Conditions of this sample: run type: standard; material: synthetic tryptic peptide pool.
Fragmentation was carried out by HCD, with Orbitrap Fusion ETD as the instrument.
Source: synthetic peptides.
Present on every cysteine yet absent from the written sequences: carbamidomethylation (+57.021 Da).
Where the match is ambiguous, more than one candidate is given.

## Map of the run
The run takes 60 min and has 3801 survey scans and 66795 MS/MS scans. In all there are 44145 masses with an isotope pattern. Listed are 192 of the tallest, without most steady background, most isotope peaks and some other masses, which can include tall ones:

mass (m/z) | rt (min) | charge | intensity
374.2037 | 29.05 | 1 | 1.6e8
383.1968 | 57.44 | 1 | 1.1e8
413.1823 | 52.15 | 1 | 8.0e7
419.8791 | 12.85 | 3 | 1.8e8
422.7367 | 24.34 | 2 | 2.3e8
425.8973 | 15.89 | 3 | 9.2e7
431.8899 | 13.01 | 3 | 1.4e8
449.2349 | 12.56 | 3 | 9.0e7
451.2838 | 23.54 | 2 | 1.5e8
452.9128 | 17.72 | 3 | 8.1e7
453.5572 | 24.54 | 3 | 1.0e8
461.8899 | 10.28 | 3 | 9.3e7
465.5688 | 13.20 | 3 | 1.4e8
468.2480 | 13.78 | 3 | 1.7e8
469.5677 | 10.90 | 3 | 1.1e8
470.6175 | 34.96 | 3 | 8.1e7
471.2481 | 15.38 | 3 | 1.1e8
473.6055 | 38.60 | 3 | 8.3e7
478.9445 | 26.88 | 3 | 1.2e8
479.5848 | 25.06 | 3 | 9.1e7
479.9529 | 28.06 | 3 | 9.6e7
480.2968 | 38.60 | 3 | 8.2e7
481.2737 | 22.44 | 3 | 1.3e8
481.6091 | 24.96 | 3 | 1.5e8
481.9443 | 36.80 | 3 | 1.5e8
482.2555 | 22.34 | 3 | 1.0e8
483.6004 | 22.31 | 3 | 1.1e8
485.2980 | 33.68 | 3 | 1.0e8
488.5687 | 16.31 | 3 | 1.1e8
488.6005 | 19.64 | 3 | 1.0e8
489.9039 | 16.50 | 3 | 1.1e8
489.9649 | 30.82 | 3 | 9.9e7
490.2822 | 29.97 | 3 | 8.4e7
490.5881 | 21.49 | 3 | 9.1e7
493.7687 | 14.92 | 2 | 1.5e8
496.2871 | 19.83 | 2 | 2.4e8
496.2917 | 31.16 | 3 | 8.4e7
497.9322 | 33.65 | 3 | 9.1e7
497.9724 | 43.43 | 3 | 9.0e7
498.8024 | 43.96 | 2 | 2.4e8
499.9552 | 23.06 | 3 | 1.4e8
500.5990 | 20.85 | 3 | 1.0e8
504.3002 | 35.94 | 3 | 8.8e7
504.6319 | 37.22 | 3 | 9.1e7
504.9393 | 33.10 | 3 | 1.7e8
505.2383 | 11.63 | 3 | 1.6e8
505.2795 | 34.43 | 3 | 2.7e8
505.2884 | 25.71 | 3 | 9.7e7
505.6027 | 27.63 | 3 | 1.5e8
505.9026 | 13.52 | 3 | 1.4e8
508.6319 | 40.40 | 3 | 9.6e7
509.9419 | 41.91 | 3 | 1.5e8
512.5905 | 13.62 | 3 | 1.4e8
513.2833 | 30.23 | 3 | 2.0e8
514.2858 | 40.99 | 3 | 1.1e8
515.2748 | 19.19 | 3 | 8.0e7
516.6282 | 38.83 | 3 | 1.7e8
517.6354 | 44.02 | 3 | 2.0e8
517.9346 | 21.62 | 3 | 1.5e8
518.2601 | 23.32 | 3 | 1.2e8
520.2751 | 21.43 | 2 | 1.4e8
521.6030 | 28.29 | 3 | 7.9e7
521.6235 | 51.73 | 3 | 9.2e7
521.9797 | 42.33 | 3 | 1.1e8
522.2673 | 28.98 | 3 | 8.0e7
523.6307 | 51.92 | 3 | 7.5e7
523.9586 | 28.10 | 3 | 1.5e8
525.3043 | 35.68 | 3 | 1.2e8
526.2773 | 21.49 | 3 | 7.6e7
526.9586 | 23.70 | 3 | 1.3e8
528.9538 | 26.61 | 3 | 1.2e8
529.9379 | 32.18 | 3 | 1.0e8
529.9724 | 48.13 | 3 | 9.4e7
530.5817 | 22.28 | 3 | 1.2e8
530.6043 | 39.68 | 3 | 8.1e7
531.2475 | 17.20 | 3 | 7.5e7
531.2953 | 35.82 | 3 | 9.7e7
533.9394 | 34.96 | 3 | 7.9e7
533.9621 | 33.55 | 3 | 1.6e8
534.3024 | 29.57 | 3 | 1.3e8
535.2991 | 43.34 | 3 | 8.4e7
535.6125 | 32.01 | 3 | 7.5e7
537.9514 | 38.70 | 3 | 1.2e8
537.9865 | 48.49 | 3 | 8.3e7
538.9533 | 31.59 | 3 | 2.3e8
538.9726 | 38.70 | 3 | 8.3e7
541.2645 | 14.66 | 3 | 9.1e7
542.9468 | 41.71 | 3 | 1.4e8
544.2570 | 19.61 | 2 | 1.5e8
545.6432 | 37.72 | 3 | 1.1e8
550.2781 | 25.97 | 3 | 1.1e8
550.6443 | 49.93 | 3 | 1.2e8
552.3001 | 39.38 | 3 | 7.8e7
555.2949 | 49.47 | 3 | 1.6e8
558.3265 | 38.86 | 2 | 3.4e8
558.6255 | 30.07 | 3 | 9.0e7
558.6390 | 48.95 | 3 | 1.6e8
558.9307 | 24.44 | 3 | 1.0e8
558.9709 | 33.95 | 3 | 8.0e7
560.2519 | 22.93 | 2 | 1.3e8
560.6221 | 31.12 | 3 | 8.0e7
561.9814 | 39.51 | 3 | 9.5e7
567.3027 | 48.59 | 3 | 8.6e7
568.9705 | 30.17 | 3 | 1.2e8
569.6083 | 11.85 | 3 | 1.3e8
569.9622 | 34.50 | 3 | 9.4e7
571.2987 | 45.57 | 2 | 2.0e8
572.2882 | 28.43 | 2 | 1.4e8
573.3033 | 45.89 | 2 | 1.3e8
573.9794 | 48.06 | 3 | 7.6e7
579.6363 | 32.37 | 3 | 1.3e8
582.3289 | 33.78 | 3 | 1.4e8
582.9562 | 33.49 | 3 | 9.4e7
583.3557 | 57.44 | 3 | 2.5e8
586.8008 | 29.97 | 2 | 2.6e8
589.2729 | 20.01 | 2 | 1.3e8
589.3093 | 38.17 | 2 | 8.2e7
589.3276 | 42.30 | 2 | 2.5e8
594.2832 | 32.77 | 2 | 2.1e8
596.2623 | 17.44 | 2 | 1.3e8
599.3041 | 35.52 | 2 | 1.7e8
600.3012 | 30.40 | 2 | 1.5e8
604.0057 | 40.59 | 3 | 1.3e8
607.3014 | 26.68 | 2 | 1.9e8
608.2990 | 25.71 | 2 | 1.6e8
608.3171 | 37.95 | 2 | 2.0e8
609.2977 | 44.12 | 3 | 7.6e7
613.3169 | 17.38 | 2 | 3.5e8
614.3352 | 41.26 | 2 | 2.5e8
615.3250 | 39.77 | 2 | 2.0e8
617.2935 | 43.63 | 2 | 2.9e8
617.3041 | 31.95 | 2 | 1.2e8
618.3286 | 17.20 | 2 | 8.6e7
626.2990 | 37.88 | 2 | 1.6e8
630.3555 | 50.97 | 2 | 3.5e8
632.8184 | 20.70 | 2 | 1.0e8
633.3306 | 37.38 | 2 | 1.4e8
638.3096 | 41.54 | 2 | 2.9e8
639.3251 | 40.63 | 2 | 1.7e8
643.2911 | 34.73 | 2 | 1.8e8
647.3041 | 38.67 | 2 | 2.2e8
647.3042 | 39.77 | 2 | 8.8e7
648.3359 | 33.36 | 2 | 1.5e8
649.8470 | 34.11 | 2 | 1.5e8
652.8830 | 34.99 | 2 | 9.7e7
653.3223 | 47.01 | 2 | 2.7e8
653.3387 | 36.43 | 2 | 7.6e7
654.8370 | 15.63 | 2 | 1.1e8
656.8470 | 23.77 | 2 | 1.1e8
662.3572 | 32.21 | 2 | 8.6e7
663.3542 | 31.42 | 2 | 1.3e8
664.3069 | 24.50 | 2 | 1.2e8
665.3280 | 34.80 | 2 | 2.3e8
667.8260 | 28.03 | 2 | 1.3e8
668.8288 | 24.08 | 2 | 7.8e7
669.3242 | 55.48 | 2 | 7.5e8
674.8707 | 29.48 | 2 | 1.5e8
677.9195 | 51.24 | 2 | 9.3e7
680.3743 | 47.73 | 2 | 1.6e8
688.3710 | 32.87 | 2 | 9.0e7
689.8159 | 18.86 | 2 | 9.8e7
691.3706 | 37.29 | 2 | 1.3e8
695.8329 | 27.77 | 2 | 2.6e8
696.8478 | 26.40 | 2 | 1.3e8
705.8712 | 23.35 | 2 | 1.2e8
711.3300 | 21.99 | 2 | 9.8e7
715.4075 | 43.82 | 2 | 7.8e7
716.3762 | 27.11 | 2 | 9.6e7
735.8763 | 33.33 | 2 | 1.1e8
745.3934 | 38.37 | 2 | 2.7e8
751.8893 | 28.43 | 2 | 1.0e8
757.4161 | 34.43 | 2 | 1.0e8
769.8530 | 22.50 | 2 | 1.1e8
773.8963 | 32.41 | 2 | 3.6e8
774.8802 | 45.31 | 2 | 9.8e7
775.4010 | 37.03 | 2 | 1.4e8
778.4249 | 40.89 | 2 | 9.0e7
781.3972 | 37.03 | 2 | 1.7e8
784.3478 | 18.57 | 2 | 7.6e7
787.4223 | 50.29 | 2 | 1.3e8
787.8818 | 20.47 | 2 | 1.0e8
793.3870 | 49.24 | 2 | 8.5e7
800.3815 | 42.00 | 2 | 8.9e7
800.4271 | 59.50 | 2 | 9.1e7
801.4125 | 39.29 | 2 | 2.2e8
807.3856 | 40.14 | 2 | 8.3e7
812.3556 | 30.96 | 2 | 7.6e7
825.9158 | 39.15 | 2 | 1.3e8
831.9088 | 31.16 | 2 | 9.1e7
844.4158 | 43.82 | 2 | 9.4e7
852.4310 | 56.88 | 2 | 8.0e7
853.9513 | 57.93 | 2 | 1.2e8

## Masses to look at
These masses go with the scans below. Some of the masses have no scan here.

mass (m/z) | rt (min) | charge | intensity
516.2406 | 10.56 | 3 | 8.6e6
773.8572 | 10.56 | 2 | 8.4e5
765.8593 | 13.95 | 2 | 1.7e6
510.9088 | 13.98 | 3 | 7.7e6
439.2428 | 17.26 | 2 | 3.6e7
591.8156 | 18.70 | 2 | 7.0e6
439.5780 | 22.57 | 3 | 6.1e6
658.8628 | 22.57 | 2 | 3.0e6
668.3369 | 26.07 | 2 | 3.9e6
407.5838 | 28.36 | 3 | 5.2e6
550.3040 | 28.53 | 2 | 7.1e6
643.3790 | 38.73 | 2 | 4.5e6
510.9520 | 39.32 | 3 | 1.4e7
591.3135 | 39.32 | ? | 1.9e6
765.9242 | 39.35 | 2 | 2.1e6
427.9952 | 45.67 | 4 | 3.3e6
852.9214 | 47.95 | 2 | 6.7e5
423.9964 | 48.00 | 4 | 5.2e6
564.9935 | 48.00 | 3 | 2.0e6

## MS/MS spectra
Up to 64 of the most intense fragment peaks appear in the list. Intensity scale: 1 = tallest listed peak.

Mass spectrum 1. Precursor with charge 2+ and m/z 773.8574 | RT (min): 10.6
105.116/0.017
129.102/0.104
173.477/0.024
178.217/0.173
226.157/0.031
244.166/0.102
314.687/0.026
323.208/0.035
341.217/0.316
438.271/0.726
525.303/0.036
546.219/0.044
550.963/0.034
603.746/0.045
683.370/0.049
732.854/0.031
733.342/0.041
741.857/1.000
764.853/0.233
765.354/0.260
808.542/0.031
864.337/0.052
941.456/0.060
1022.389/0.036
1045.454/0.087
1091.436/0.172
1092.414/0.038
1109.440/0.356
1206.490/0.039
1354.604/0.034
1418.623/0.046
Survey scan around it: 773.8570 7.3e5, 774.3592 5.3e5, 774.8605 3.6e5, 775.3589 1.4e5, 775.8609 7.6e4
Possible peptides: {"KSNEM[Oxidation]EESASPPPK": "99%"}
Identified fragments: y1-H2O+ 129.102 | y2-H2O+ 226.157 | y2+ 244.166 | y3-H2O+ 323.208 | y3+ 341.217 | y4+ 438.271 | y5+ 525.303 | b10-H2O++ 546.219 | b11++ 603.746 | y7+ 683.370 | p-CH4SO++ 741.857 | p-H2O++ 764.853 | p-H2O++ iso1 765.354 | b7+ 864.337 | y9+ 941.456 | b10-CH4SO+ 1045.454 | b10-H2O+ 1091.436 | b10-NH3+ 1092.414 | b10+ 1109.440 | b11+ 1206.490 | y13-CH4SO+ 1354.604

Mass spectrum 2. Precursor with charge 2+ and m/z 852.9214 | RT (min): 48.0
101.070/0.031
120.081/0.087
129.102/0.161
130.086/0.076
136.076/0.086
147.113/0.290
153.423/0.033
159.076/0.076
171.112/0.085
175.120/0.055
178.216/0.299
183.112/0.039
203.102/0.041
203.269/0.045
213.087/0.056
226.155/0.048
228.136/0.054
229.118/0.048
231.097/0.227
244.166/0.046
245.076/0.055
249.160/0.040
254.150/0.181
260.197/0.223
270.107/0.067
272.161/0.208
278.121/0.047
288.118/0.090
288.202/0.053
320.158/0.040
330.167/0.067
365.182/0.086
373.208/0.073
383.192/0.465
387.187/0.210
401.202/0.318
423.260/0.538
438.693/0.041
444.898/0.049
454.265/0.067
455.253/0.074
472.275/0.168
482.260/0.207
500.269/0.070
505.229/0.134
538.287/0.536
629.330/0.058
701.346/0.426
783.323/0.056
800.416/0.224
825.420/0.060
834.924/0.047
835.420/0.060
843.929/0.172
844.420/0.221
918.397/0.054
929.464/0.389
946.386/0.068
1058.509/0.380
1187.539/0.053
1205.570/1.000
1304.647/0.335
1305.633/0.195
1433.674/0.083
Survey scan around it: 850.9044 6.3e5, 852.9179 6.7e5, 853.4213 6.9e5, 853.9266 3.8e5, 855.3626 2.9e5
Possible peptides: {"LGTEVFEEVYN[Deamidated]YLK": "99%"}
Identified fragments: Imm-F 120.081 | y1-H2O+ 129.102 | y1-NH3+ 130.086 | Imm-Y 136.076 | y1+ 147.113 | GT internal 159.076 | b2+ 171.112 | TE-CO internal 203.102 | TE-H2O internal 213.087 | EV internal 229.118 | TE internal 231.097 | a3+ 244.166 | b3-H2O+ 254.150 | y2+ 260.197 | GTE-H2O internal 270.107 | b3+ 272.161 | GTE internal 288.118 | TEV internal 330.167 | a4+ 373.208 | b4-H2O+ 383.192 | GTEV internal 387.187 | b4+ 401.202 | y3+ 423.260 | a5+ 472.275 | b5-H2O+ 482.260 | b5+ 500.269 | EVFE internal 505.229 | y4+ 538.287 | b6-H2O+ 629.330 | y5+ 701.346 | y6+ 800.416 | p-H2O++ 843.929 | p-NH3++ 844.420 | y7+ 929.464 | y8+ 1058.509 | y9+ 1205.570 | y10+ 1304.647 | y10+ iso1 1305.633 | y11+ 1433.674

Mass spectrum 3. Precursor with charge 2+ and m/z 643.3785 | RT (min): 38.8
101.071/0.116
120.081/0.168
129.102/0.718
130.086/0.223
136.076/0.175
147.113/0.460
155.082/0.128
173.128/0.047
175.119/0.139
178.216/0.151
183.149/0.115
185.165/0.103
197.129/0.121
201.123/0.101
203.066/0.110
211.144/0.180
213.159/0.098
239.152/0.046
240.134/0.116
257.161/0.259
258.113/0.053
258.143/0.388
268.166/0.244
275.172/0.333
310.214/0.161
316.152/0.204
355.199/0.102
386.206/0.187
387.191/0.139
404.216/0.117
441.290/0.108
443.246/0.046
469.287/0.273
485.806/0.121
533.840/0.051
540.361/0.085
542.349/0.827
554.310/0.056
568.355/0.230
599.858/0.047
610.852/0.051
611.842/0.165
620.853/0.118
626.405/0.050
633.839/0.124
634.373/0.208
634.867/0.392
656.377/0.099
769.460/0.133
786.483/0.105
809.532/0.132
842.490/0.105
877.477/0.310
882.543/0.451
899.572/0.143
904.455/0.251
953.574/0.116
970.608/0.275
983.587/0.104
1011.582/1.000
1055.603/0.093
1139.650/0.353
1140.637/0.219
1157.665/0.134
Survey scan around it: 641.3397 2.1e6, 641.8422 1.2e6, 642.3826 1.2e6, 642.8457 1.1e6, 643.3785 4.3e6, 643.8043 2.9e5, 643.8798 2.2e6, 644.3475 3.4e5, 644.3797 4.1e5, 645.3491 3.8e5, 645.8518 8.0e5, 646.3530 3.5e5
Possible peptides: {"SDIALRLLEQK": "99%"}
Identified fragments: Imm-Q 101.071 | y1-H2O+ 129.102 | y1-NH3+ 130.086 | y1+ 147.113 | b2+ 203.066 | y2-H2O+ 257.161 | EQ internal 258.113 | y2-NH3+ 258.143 | y2+ 275.172 | b3+ 316.152 | y3-H2O+ 386.206 | b4+ 387.191 | y3+ 404.216 | y7-H2O++ 441.290 | y8++ 485.806 | y9-NH3++ 533.840 | y9++ 542.349 | y10++ 599.858 | p-H2O++ 634.373 | p-NH3++ 634.867 | b6+ 656.377 | b7+ 769.460 | y6+ 786.483 | b8+ 882.543 | y7+ 899.572 | y8-NH3+ 953.574 | y8+ 970.608 | a9+ 983.587 | b9+ 1011.582 | b10+ 1139.650 | b10+ iso1 1140.637

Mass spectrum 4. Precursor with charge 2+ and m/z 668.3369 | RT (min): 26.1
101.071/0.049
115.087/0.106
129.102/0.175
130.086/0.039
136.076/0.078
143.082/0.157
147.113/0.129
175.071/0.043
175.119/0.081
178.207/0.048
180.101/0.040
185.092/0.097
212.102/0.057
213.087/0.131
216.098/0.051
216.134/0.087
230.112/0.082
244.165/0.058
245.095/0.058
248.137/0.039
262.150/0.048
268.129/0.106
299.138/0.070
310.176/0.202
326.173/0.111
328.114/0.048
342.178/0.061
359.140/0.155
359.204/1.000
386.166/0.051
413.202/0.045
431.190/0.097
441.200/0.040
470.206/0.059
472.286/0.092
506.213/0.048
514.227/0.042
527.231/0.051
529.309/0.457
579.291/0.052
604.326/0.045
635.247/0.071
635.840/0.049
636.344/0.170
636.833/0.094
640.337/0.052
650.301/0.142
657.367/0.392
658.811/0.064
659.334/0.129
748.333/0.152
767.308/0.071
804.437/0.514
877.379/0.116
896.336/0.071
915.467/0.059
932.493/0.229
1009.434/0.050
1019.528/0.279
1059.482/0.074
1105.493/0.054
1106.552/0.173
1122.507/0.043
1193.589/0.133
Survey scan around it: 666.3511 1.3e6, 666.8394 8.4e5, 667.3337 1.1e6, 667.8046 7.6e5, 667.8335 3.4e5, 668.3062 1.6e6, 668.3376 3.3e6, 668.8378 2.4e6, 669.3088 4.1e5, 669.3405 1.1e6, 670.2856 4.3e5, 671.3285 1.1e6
Possible peptides: {"AASSSQFQGLPSR": "99%"}
Identified fragments: Imm-Q 101.071 | a2+ 115.087 | b2+ 143.082 | SS internal 175.071 | y1+ 175.119 | PS internal 185.092 | b3-H2O+ 212.102 | SQ internal 216.098 | b3+ 230.112 | y2+ 262.150 | b4-H2O+ 299.138 | y3-NH3+ 342.178 | y3+ 359.204 | b5-H2O+ 386.166 | y4+ 472.286 | b6-H2O+ 514.227 | y5+ 529.309 | y6-NH3+ 640.337 | y6+ 657.367 | p-H2O++ 659.334 | y7+ 804.437 | y8-NH3+ 915.467 | y8+ 932.493 | y9+ 1019.528 | y10+ 1106.552 | y11+ 1193.589

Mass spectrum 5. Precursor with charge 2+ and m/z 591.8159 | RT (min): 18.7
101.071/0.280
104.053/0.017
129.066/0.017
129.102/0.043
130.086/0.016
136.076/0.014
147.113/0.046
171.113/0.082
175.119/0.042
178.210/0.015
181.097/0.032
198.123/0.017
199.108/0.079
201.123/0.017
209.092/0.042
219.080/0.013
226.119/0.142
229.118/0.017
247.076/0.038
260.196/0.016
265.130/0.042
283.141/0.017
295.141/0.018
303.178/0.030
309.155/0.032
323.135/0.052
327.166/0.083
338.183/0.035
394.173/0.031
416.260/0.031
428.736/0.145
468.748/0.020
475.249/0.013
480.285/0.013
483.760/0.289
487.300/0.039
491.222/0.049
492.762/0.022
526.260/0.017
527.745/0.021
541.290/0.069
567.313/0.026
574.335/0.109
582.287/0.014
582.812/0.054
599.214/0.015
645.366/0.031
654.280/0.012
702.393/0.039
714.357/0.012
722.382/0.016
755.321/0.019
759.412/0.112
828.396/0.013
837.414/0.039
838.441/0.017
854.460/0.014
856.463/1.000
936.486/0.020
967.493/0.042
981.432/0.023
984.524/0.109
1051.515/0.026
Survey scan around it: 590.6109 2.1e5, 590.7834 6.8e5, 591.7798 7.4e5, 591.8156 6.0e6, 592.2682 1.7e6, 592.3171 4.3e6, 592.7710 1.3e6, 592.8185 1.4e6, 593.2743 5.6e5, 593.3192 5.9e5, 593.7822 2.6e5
Possible peptides: {"TPQPGGASALQR": "99%"}
Identified fragments: Imm-Q 101.071 | GA internal 129.066 | a2+ 171.113 | y1+ 175.119 | b2-H2O+ 181.097 | PQ-CO internal 198.123 | b2+ 199.108 | PQ internal 226.119 | QPG internal 283.141 | y2+ 303.178 | b3-H2O+ 309.155 | b3+ 327.166 | y3+ 416.260 | y9++ 428.736 | y10-H2O++ 483.760 | y4+ 487.300 | y10++ 492.762 | y11++ 541.290 | y5+ 574.335 | p-H2O++ 582.812 | y6+ 645.366 | y7+ 702.393 | y8+ 759.412 | y9+ 856.463 | y10-NH3+ 967.493 | y10+ 984.524

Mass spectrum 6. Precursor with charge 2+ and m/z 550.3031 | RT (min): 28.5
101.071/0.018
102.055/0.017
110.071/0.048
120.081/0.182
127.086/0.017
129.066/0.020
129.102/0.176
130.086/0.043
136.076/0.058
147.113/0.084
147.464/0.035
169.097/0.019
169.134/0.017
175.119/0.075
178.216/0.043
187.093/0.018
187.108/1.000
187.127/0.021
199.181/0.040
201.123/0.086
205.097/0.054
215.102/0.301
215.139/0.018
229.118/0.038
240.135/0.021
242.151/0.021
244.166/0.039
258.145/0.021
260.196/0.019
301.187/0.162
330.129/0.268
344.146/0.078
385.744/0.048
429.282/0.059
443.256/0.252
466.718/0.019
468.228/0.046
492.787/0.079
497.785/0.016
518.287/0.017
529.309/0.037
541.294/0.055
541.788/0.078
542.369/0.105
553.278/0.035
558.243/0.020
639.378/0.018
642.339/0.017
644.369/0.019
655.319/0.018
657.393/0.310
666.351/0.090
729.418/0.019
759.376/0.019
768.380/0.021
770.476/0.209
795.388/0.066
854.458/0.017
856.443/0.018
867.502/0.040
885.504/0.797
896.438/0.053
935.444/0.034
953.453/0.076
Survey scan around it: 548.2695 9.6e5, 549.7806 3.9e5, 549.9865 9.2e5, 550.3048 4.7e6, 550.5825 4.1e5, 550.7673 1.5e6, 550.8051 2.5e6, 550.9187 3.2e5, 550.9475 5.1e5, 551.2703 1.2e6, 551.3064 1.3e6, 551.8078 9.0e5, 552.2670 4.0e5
Possible peptides: {"DVDLDLKGPK": "99%"}
Identified fragments: y1-H2O+ 129.102 | y1-NH3+ 130.086 | y1+ 147.113 | a2+ 187.108 | DL-CO internal 201.123 | b2+ 215.102 | DL internal 229.118 | y2+ 244.166 | y3+ 301.187 | b3+ 330.129 | DLD internal 344.146 | y7++ 385.744 | y4+ 429.282 | y8++ 443.256 | y9++ 492.787 | p-H2O++ 541.294 | p-NH3++ 541.788 | y5+ 542.369 | b5+ 558.243 | y6-H2O+ 639.378 | y6+ 657.393 | y7+ 770.476 | b8+ 856.443 | y8-H2O+ 867.502 | y8+ 885.504

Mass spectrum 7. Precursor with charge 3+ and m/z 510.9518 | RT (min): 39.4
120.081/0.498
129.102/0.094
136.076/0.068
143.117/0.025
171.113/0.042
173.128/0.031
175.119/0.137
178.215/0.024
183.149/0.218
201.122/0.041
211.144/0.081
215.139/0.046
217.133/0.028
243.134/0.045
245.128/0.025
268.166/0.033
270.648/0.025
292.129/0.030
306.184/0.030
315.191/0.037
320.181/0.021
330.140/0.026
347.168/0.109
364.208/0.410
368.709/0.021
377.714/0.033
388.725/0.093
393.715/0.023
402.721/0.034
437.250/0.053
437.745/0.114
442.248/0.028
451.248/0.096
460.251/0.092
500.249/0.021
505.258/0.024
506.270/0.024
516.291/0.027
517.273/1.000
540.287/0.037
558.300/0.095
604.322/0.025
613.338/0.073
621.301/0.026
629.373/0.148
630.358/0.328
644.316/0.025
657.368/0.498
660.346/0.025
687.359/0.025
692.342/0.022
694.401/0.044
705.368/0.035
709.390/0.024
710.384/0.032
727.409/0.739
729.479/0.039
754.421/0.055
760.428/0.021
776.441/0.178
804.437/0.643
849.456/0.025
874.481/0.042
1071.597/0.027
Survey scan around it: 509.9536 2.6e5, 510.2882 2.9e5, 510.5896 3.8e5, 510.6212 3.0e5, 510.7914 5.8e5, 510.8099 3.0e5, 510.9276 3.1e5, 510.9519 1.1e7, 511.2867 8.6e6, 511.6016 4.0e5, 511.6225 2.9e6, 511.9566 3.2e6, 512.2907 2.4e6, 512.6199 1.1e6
Possible peptides: {"SNRVTVFPIGIGDR": "99%"}
Identified fragments: Imm-F 120.081 | IG-CO internal 143.117 | IG internal 171.113 | VT-CO internal 173.128 | y1+ 175.119 | PI-CO internal 183.149 | VT internal 201.122 | PI internal 211.144 | FP-CO internal 217.133 | FP internal 245.128 | PIG internal 268.166 | b5-H2O++ 270.648 | b6-H2O++ 320.181 | y3-NH3+ 330.140 | y3+ 347.168 | y7++ 364.208 | b7-H2O++ 393.715 | b7++ 402.721 | y8++ 437.745 | y4-H2O+ 442.248 | b8++ 451.248 | y4+ 460.251 | y5-NH3+ 500.249 | y5+ 517.273 | b5-H2O+ 540.287 | b5+ 558.300 | a6+ 629.373 | y6+ 630.358 | b6+ 657.368 | y7-NH3+ 710.384 | y7+ 727.409 | a7+ 776.441 | b7+ 804.437 | y8+ 874.481 | b10+ 1071.597

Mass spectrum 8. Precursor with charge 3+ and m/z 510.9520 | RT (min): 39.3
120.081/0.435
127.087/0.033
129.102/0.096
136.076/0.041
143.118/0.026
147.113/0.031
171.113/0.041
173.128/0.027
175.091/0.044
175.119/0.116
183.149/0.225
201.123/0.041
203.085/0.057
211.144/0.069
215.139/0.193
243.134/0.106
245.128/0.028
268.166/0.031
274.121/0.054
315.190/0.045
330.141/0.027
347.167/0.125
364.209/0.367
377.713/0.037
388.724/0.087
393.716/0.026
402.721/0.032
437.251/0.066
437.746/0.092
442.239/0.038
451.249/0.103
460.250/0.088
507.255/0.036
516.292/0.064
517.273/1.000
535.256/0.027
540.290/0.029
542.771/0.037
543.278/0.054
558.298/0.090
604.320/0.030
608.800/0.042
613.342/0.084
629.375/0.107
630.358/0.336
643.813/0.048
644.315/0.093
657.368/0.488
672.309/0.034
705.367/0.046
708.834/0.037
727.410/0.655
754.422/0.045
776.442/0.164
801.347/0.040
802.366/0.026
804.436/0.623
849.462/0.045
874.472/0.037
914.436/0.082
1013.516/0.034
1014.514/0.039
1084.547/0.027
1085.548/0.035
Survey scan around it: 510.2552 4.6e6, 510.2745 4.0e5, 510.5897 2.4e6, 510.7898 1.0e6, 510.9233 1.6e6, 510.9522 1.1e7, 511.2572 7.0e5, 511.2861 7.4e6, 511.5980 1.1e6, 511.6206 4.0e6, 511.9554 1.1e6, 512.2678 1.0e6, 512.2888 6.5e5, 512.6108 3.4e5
The same precursor as scan 7 and at about the same time. Recurring here: scan 7's y3+, y4+, y5+, y6+, y7+, y7++, y8+ and y8++.
Possible peptides: {"SNRVTVFPIGIGDR": "99%"}
Identified fragments: Imm-F 120.081 | IG-CO internal 143.118 | IG internal 171.113 | VT-CO internal 173.128 | y1+ 175.119 | PI-CO internal 183.149 | VT internal 201.123 | PI internal 211.144 | FP internal 245.128 | PIG internal 268.166 | y3-NH3+ 330.141 | y3+ 347.167 | y7++ 364.209 | b7-H2O++ 393.716 | b7++ 402.721 | y8++ 437.746 | y4-H2O+ 442.239 | b8++ 451.249 | y4+ 460.250 | y5+ 517.273 | b5-H2O+ 540.290 | b5+ 558.298 | a6+ 629.375 | y6+ 630.358 | b6+ 657.368 | y7+ 727.410 | a7+ 776.442 | b7+ 804.436 | y8+ 874.472

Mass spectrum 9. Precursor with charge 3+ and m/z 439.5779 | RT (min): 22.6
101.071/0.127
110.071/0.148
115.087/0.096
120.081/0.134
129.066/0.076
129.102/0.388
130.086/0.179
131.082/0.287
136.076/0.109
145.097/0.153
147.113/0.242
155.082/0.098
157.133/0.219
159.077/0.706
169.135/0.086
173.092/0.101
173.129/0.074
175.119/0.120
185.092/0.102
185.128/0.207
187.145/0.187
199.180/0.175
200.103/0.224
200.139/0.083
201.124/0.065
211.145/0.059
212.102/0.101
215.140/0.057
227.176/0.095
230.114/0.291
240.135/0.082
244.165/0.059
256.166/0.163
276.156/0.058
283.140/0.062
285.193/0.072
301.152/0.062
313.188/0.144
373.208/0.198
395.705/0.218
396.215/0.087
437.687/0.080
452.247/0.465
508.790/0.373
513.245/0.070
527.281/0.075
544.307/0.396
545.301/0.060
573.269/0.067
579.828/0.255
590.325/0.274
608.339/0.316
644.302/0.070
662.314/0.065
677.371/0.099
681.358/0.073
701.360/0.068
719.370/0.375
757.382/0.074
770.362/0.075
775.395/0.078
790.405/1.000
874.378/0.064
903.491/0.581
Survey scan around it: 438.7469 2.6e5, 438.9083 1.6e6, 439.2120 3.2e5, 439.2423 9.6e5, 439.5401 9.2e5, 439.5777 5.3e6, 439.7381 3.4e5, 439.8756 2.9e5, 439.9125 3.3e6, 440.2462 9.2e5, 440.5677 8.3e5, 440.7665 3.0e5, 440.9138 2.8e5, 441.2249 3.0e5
Possible peptides: {"TGAALLAESRAEK": "99%"}
Identified fragments: GA-CO internal 101.071 | GA internal 129.066 | y1-H2O+ 129.102 | y1-NH3+ 130.086 | a2+ 131.082 | y1+ 147.113 | AL-CO internal 157.133 | b2+ 159.077 | AL internal 185.128 | LL-CO internal 199.180 | GAA internal 200.103 | b3-H2O+ 212.102 | LL internal 227.176 | b3+ 230.114 | AAL internal 256.166 | y2+ 276.156 | b4-H2O+ 283.140 | b4+ 301.152 | GAAL internal 313.188 | y7++ 395.705 | y8++ 452.247 | y9++ 508.790 | y10++ 544.307 | y11++ 579.828 | y5+ 590.325 | y12++ 608.339 | y6-H2O+ 701.360 | y6+ 719.370 | y7+ 790.405 | y8+ 903.491

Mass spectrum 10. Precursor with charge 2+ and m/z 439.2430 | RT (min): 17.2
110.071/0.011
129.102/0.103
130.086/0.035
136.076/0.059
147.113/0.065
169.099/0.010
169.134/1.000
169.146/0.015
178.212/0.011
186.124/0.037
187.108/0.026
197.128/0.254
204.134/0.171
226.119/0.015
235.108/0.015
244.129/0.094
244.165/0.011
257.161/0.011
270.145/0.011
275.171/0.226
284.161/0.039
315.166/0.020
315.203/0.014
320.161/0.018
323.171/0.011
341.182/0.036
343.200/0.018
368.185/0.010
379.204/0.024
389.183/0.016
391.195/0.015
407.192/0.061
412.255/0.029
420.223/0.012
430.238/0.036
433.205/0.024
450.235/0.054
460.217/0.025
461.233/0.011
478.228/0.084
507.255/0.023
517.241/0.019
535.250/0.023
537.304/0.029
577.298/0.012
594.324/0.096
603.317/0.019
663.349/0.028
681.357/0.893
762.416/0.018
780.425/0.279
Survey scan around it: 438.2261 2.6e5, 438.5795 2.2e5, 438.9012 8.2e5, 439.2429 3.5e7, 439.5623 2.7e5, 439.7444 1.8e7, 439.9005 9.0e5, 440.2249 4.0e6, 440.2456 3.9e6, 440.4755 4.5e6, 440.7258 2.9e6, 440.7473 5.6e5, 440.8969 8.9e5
Possible peptides: {"PVSGVYAGK": "99%"}
Identified fragments: y1-H2O+ 129.102 | y1-NH3+ 130.086 | Imm-Y 136.076 | y1+ 147.113 | a2+ 169.134 | y2-H2O+ 186.124 | y2-NH3+ 187.108 | b2+ 197.128 | y2+ 204.134 | VSG-H2O internal 226.119 | YA internal 235.108 | VSG internal 244.129 | y3-H2O+ 257.161 | y3+ 275.171 | b3+ 284.161 | GVY internal 320.161 | b4-H2O+ 323.171 | b4+ 341.182 | VSGV internal 343.200 | GVYA internal 391.195 | SGVY internal 407.192 | y4-H2O+ 420.223 | p-H2O++ 430.238 | y5+ 537.304 | y6-NH3+ 577.298 | y6+ 594.324 | b6+ 603.317 | y7-H2O+ 663.349 | y7+ 681.357 | y8-H2O+ 762.416 | y8+ 780.425

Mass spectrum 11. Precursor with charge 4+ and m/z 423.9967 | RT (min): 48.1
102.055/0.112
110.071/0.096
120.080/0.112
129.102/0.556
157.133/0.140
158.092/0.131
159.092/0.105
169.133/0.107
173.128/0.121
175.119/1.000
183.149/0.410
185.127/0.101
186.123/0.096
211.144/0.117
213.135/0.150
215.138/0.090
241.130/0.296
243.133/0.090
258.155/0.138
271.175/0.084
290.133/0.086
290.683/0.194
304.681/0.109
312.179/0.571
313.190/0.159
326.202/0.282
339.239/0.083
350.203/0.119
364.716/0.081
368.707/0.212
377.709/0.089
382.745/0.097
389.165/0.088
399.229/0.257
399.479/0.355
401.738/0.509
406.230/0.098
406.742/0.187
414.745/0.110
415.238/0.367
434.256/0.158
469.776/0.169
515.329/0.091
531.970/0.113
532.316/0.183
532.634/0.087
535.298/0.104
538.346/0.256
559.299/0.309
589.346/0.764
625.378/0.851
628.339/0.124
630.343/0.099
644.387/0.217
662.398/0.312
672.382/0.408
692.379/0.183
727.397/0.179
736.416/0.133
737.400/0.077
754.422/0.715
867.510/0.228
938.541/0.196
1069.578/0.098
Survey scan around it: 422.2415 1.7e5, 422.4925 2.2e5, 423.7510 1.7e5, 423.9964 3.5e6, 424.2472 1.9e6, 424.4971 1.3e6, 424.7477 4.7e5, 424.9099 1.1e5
Possible peptides: {"VPIKWMALESILHR": "99%"}
Identified fragments: Imm-E 102.055 | Imm-H 110.071 | AL-CO internal 157.133 | y1-NH3+ 158.092 | Imm-W 159.092 | a2+ 169.133 | y1+ 175.119 | AL internal 185.127 | b4-NH3++ 211.144 | y3++ 213.135 | LE-CO internal 215.138 | LE internal 243.133 | y5-NH3++ 304.681 | y2+ 312.179 | y5++ 313.190 | PIK internal 339.239 | y6-H2O++ 368.707 | y6++ 377.709 | WMA internal 389.165 | y13++++ 399.229 | y13++++ iso1 399.479 | y7++ 434.256 | y8++ 469.776 | y13+++ 531.970 | y9++ 535.298 | y4+ 538.346 | IKWM internal 559.299 | y5+ 625.378 | y10++ 628.339 | y11++ 692.379 | PIKWMA internal 727.397 | y6-H2O+ 736.416 | y6+ 754.422 | y7+ 867.510 | y8+ 938.541 | y9+ 1069.578

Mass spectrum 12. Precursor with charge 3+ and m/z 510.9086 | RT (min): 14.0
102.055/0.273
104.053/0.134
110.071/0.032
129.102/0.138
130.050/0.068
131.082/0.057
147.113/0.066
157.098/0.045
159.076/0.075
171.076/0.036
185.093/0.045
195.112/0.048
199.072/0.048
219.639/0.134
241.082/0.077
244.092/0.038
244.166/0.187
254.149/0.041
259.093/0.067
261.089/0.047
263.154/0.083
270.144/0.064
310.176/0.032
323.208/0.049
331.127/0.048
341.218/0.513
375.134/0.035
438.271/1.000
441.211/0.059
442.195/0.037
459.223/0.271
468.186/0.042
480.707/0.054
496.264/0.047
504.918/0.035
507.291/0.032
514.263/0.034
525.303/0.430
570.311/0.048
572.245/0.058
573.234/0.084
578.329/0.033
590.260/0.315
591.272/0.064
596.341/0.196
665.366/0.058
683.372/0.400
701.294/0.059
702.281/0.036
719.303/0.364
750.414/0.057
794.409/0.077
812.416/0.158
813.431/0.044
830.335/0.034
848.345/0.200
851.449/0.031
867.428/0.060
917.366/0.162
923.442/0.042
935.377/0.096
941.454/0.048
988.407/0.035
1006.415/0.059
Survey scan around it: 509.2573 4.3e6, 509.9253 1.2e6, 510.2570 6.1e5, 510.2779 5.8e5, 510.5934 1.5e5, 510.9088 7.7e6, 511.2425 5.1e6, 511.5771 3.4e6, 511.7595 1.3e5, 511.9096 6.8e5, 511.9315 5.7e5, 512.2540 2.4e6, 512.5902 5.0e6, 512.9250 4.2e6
Relative to scan 1, this peptide measures about 16.00 Da lighter. The peaks in common include scan 1's y2+, y3+, y4+, y5+, y7+ and y9+. Moved by the same mass: scan 1's b7+ to 848.345.
Possible peptides: {"KSNEMEESASPPPK": "99%"}
Identified fragments: Imm-E 102.055 | Imm-M 104.053 | y1-H2O+ 129.102 | SA-CO internal 131.082 | y1+ 147.113 | SP-CO internal 157.098 | SA internal 159.076 | SP internal 185.093 | PP internal 195.112 | y4++ 219.639 | EE-H2O internal 241.082 | NE internal 244.092 | y2+ 244.166 | y5-H2O++ 254.149 | EE internal 259.093 | EM internal 261.089 | y5++ 263.154 | y3-H2O+ 323.208 | SNE internal 331.127 | y3+ 341.218 | NEM internal 375.134 | y4+ 438.271 | b4-H2O+ 441.211 | b4-NH3+ 442.195 | b4+ 459.223 | y5-H2O+ 507.291 | y5+ 525.303 | b5-H2O+ 572.245 | b5-NH3+ 573.234 | y6-H2O+ 578.329 | b5+ 590.260 | b5+ iso1 591.272 | y6+ 596.341 | y7-H2O+ 665.366 | y7+ 683.372 | b6-H2O+ 701.294 | b6-NH3+ 702.281 | b6+ 719.303 | y8-H2O+ 794.409 | y8+ 812.416 | y8+ iso1 813.431 | b7-H2O+ 830.335 | b7+ 848.345 | b8-H2O+ 917.366 | y9-H2O+ 923.442 | b8+ 935.377 | y9+ 941.454 | b9-H2O+ 988.407 | b9+ 1006.415

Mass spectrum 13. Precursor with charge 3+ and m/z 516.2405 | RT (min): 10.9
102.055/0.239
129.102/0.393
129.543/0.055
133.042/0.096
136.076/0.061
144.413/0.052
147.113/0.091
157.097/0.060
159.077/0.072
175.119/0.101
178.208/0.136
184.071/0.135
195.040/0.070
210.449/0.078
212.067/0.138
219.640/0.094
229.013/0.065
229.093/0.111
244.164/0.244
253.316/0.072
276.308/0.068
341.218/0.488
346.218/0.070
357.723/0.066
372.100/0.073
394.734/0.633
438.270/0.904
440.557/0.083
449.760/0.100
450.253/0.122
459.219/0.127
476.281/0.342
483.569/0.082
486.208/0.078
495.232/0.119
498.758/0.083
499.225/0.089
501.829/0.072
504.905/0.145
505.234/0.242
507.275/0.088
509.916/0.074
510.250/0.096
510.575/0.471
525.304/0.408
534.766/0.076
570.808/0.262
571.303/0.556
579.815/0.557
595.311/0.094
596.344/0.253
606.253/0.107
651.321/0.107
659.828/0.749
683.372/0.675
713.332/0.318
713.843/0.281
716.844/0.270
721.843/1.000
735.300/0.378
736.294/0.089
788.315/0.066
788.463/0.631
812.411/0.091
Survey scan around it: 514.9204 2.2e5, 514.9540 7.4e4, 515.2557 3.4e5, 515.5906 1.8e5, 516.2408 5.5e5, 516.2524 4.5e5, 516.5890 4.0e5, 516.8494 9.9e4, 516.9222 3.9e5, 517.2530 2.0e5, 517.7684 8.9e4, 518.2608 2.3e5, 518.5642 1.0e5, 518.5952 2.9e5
The same neutral mass as scan 1, in a different charge state and at about the same time. The peaks in common include scan 1's y2+, y3+, y4+, y5+ and y7+.
Possible peptides: {"KSNEM[Oxidation]EESASPPPK": "99%"}
Identified fragments: Imm-E 102.055 | y1-H2O+ 129.102 | y1+ 147.113 | y4++ 219.640 | y2+ 244.164 | y3+ 341.218 | y4+ 438.270 | b4+ 459.219 | p-NH3+++ 510.575 | y5+ 525.304 | y6+ 596.344 | b5+ 606.253 | y7+ 683.372 | b6+ 735.300 | b6+ iso1 736.294 | y8+ 812.411

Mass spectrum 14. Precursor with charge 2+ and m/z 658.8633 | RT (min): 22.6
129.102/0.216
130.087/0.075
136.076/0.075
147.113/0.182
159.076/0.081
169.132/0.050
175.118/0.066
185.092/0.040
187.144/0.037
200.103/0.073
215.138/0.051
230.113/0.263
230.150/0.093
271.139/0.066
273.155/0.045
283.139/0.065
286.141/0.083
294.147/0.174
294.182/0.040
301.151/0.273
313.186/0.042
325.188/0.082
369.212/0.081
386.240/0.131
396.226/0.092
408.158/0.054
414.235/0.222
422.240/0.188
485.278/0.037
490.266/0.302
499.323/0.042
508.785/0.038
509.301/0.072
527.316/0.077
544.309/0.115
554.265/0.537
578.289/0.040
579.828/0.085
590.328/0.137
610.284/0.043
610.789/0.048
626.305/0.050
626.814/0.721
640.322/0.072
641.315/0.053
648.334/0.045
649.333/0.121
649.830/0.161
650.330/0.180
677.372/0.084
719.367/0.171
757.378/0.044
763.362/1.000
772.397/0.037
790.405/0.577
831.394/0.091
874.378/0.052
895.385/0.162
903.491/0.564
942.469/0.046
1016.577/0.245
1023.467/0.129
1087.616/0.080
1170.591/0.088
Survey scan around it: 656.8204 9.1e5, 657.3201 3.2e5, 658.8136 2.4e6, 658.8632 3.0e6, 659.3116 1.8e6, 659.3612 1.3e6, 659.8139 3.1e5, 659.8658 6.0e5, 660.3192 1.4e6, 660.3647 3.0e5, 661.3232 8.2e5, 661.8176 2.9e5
Same neutral mass as scan 9, in a different charge state and at about the same time. Recurring here: that scan's y1+, y5+, y6+, y7+, y8+, y9++, y10++ and y11++.
Possible peptides: {"TGAALLAESRAEK": "99%"}
Identified fragments: y1-H2O+ 129.102 | y1-NH3+ 130.087 | y1+ 147.113 | b2+ 159.076 | GAA internal 200.103 | b3+ 230.113 | a4+ 273.155 | b4-H2O+ 283.139 | b4+ 301.151 | GAAL internal 313.186 | a5+ 386.240 | b5-H2O+ 396.226 | b5+ 414.235 | y4-H2O+ 485.278 | a6+ 499.323 | y9++ 508.785 | b6-H2O+ 509.301 | b6+ 527.316 | y10++ 544.309 | y11++ 579.828 | y5+ 590.328 | y6+ 719.367 | y7-H2O+ 772.397 | y7+ 790.405 | y8+ 903.491 | y9+ 1016.577 | y10+ 1087.616

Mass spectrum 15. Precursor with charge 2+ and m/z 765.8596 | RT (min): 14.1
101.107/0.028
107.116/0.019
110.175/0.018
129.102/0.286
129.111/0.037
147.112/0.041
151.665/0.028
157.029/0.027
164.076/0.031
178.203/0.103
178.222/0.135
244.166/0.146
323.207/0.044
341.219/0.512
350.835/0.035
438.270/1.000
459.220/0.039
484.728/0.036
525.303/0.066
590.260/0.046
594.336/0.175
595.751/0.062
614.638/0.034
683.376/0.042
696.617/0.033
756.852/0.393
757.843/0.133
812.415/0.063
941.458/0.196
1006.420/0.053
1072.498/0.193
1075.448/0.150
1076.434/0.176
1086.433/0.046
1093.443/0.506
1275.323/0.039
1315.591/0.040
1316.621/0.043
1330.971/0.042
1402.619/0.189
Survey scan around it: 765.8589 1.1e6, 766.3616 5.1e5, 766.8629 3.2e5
The same neutral mass as scan 12, in a different charge state and at about the same time. Shared peaks include that scan's y1+, y2+, y3+, y4+, y5+, y7+, y8+ and y9+.
Possible peptides: {"KSNEMEESASPPPK": "99%"}
Identified fragments: a1+ 101.107 | y1-H2O+ 129.102 | y1+ 147.112 | y2+ 244.166 | y3-H2O+ 323.207 | y3+ 341.219 | y4+ 438.270 | b4+ 459.220 | y5+ 525.303 | b5+ 590.260 | b11++ 595.751 | y7+ 683.376 | p-H2O++ 756.852 | y8+ 812.415 | y9+ 941.458 | b9+ 1006.420 | y10+ 1072.498 | b10-H2O+ 1075.448 | b10-H2O+ iso1 1076.434 | b10+ 1093.443 | y12+ 1315.591 | y13+ 1402.619

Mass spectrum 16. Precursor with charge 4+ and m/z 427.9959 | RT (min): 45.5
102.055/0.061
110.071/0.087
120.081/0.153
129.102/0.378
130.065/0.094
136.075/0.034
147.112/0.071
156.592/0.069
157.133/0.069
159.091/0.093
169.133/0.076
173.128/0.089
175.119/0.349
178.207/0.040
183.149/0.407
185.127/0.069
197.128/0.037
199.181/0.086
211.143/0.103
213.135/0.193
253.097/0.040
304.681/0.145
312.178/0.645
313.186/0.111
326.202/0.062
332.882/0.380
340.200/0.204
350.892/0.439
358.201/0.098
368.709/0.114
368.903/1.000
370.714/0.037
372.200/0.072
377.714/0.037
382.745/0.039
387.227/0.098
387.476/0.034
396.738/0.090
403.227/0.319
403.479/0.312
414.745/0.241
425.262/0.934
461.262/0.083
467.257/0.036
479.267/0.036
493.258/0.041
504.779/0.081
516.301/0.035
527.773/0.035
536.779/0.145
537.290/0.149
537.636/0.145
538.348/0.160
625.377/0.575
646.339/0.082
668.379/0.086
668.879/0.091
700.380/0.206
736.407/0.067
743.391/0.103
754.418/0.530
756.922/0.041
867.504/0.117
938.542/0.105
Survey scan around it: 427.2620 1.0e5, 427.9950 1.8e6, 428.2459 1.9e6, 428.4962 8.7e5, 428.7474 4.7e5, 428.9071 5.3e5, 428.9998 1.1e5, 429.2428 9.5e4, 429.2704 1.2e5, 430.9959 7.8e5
Compared with scan 11, the neutral mass is about 16.00 Da heavier. The peaks in common include that scan's y2+, y3++, y4+, y5+, y6+, y6++, y7+ and y8+. Moved by the same mass, divided by the ion's charge: scan 11's y11++ to 700.380, y13++++ to 403.227.
Possible peptides: {"VPIKWM[Oxidation]ALESILHR": "99%"}
Identified fragments: Imm-E 102.055 | Imm-H 110.071 | y2++ 156.592 | AL-CO internal 157.133 | Imm-W 159.091 | a2+ 169.133 | y1+ 175.119 | AL internal 185.127 | b2+ 197.128 | b4-NH3++ 211.143 | y3++ 213.135 | y5-NH3++ 304.681 | y2+ 312.178 | y2+ iso1 313.186 | y6-H2O++ 368.709 | y6++ 377.714 | y13++++ 403.227 | y13++++ iso1 403.479 | y3+ 425.262 | y8-NH3++ 461.262 | y11+++ 467.257 | y4+ 538.348 | y5+ 625.377 | y11-CH4SO++ 668.379 | y11-CH4SO++ iso1 668.879 | y11++ 700.380 | y6-H2O+ 736.407 | PIKWM[Oxidation]A internal 743.391 | y6+ 754.418 | y12++ 756.922 | y7+ 867.504 | y8+ 938.542

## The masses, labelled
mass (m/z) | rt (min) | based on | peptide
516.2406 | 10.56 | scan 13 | KSNEM[Oxidation]EESASPPPK
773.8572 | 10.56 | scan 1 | KSNEM[Oxidation]EESASPPPK
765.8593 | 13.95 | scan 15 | KSNEMEESASPPPK
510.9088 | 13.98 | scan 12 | KSNEMEESASPPPK
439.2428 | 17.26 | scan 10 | PVSGVYAGK
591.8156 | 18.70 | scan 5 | TPQPGGASALQR
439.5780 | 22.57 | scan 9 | TGAALLAESRAEK
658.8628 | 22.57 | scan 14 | TGAALLAESRAEK
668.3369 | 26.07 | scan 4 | AASSSQFQGLPSR
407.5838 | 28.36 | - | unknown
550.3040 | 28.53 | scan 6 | DVDLDLKGPK
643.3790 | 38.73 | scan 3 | SDIALRLLEQK
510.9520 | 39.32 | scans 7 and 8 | SNRVTVFPIGIGDR
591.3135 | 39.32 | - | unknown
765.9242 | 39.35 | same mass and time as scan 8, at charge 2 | SNRVTVFPIGIGDR
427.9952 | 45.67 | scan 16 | VPIKWM[Oxidation]ALESILHR
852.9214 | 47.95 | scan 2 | LGTEVFEEVYN[Deamidated]YLK
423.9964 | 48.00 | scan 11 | VPIKWMALESILHR
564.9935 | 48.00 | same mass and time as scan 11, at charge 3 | VPIKWMALESILHR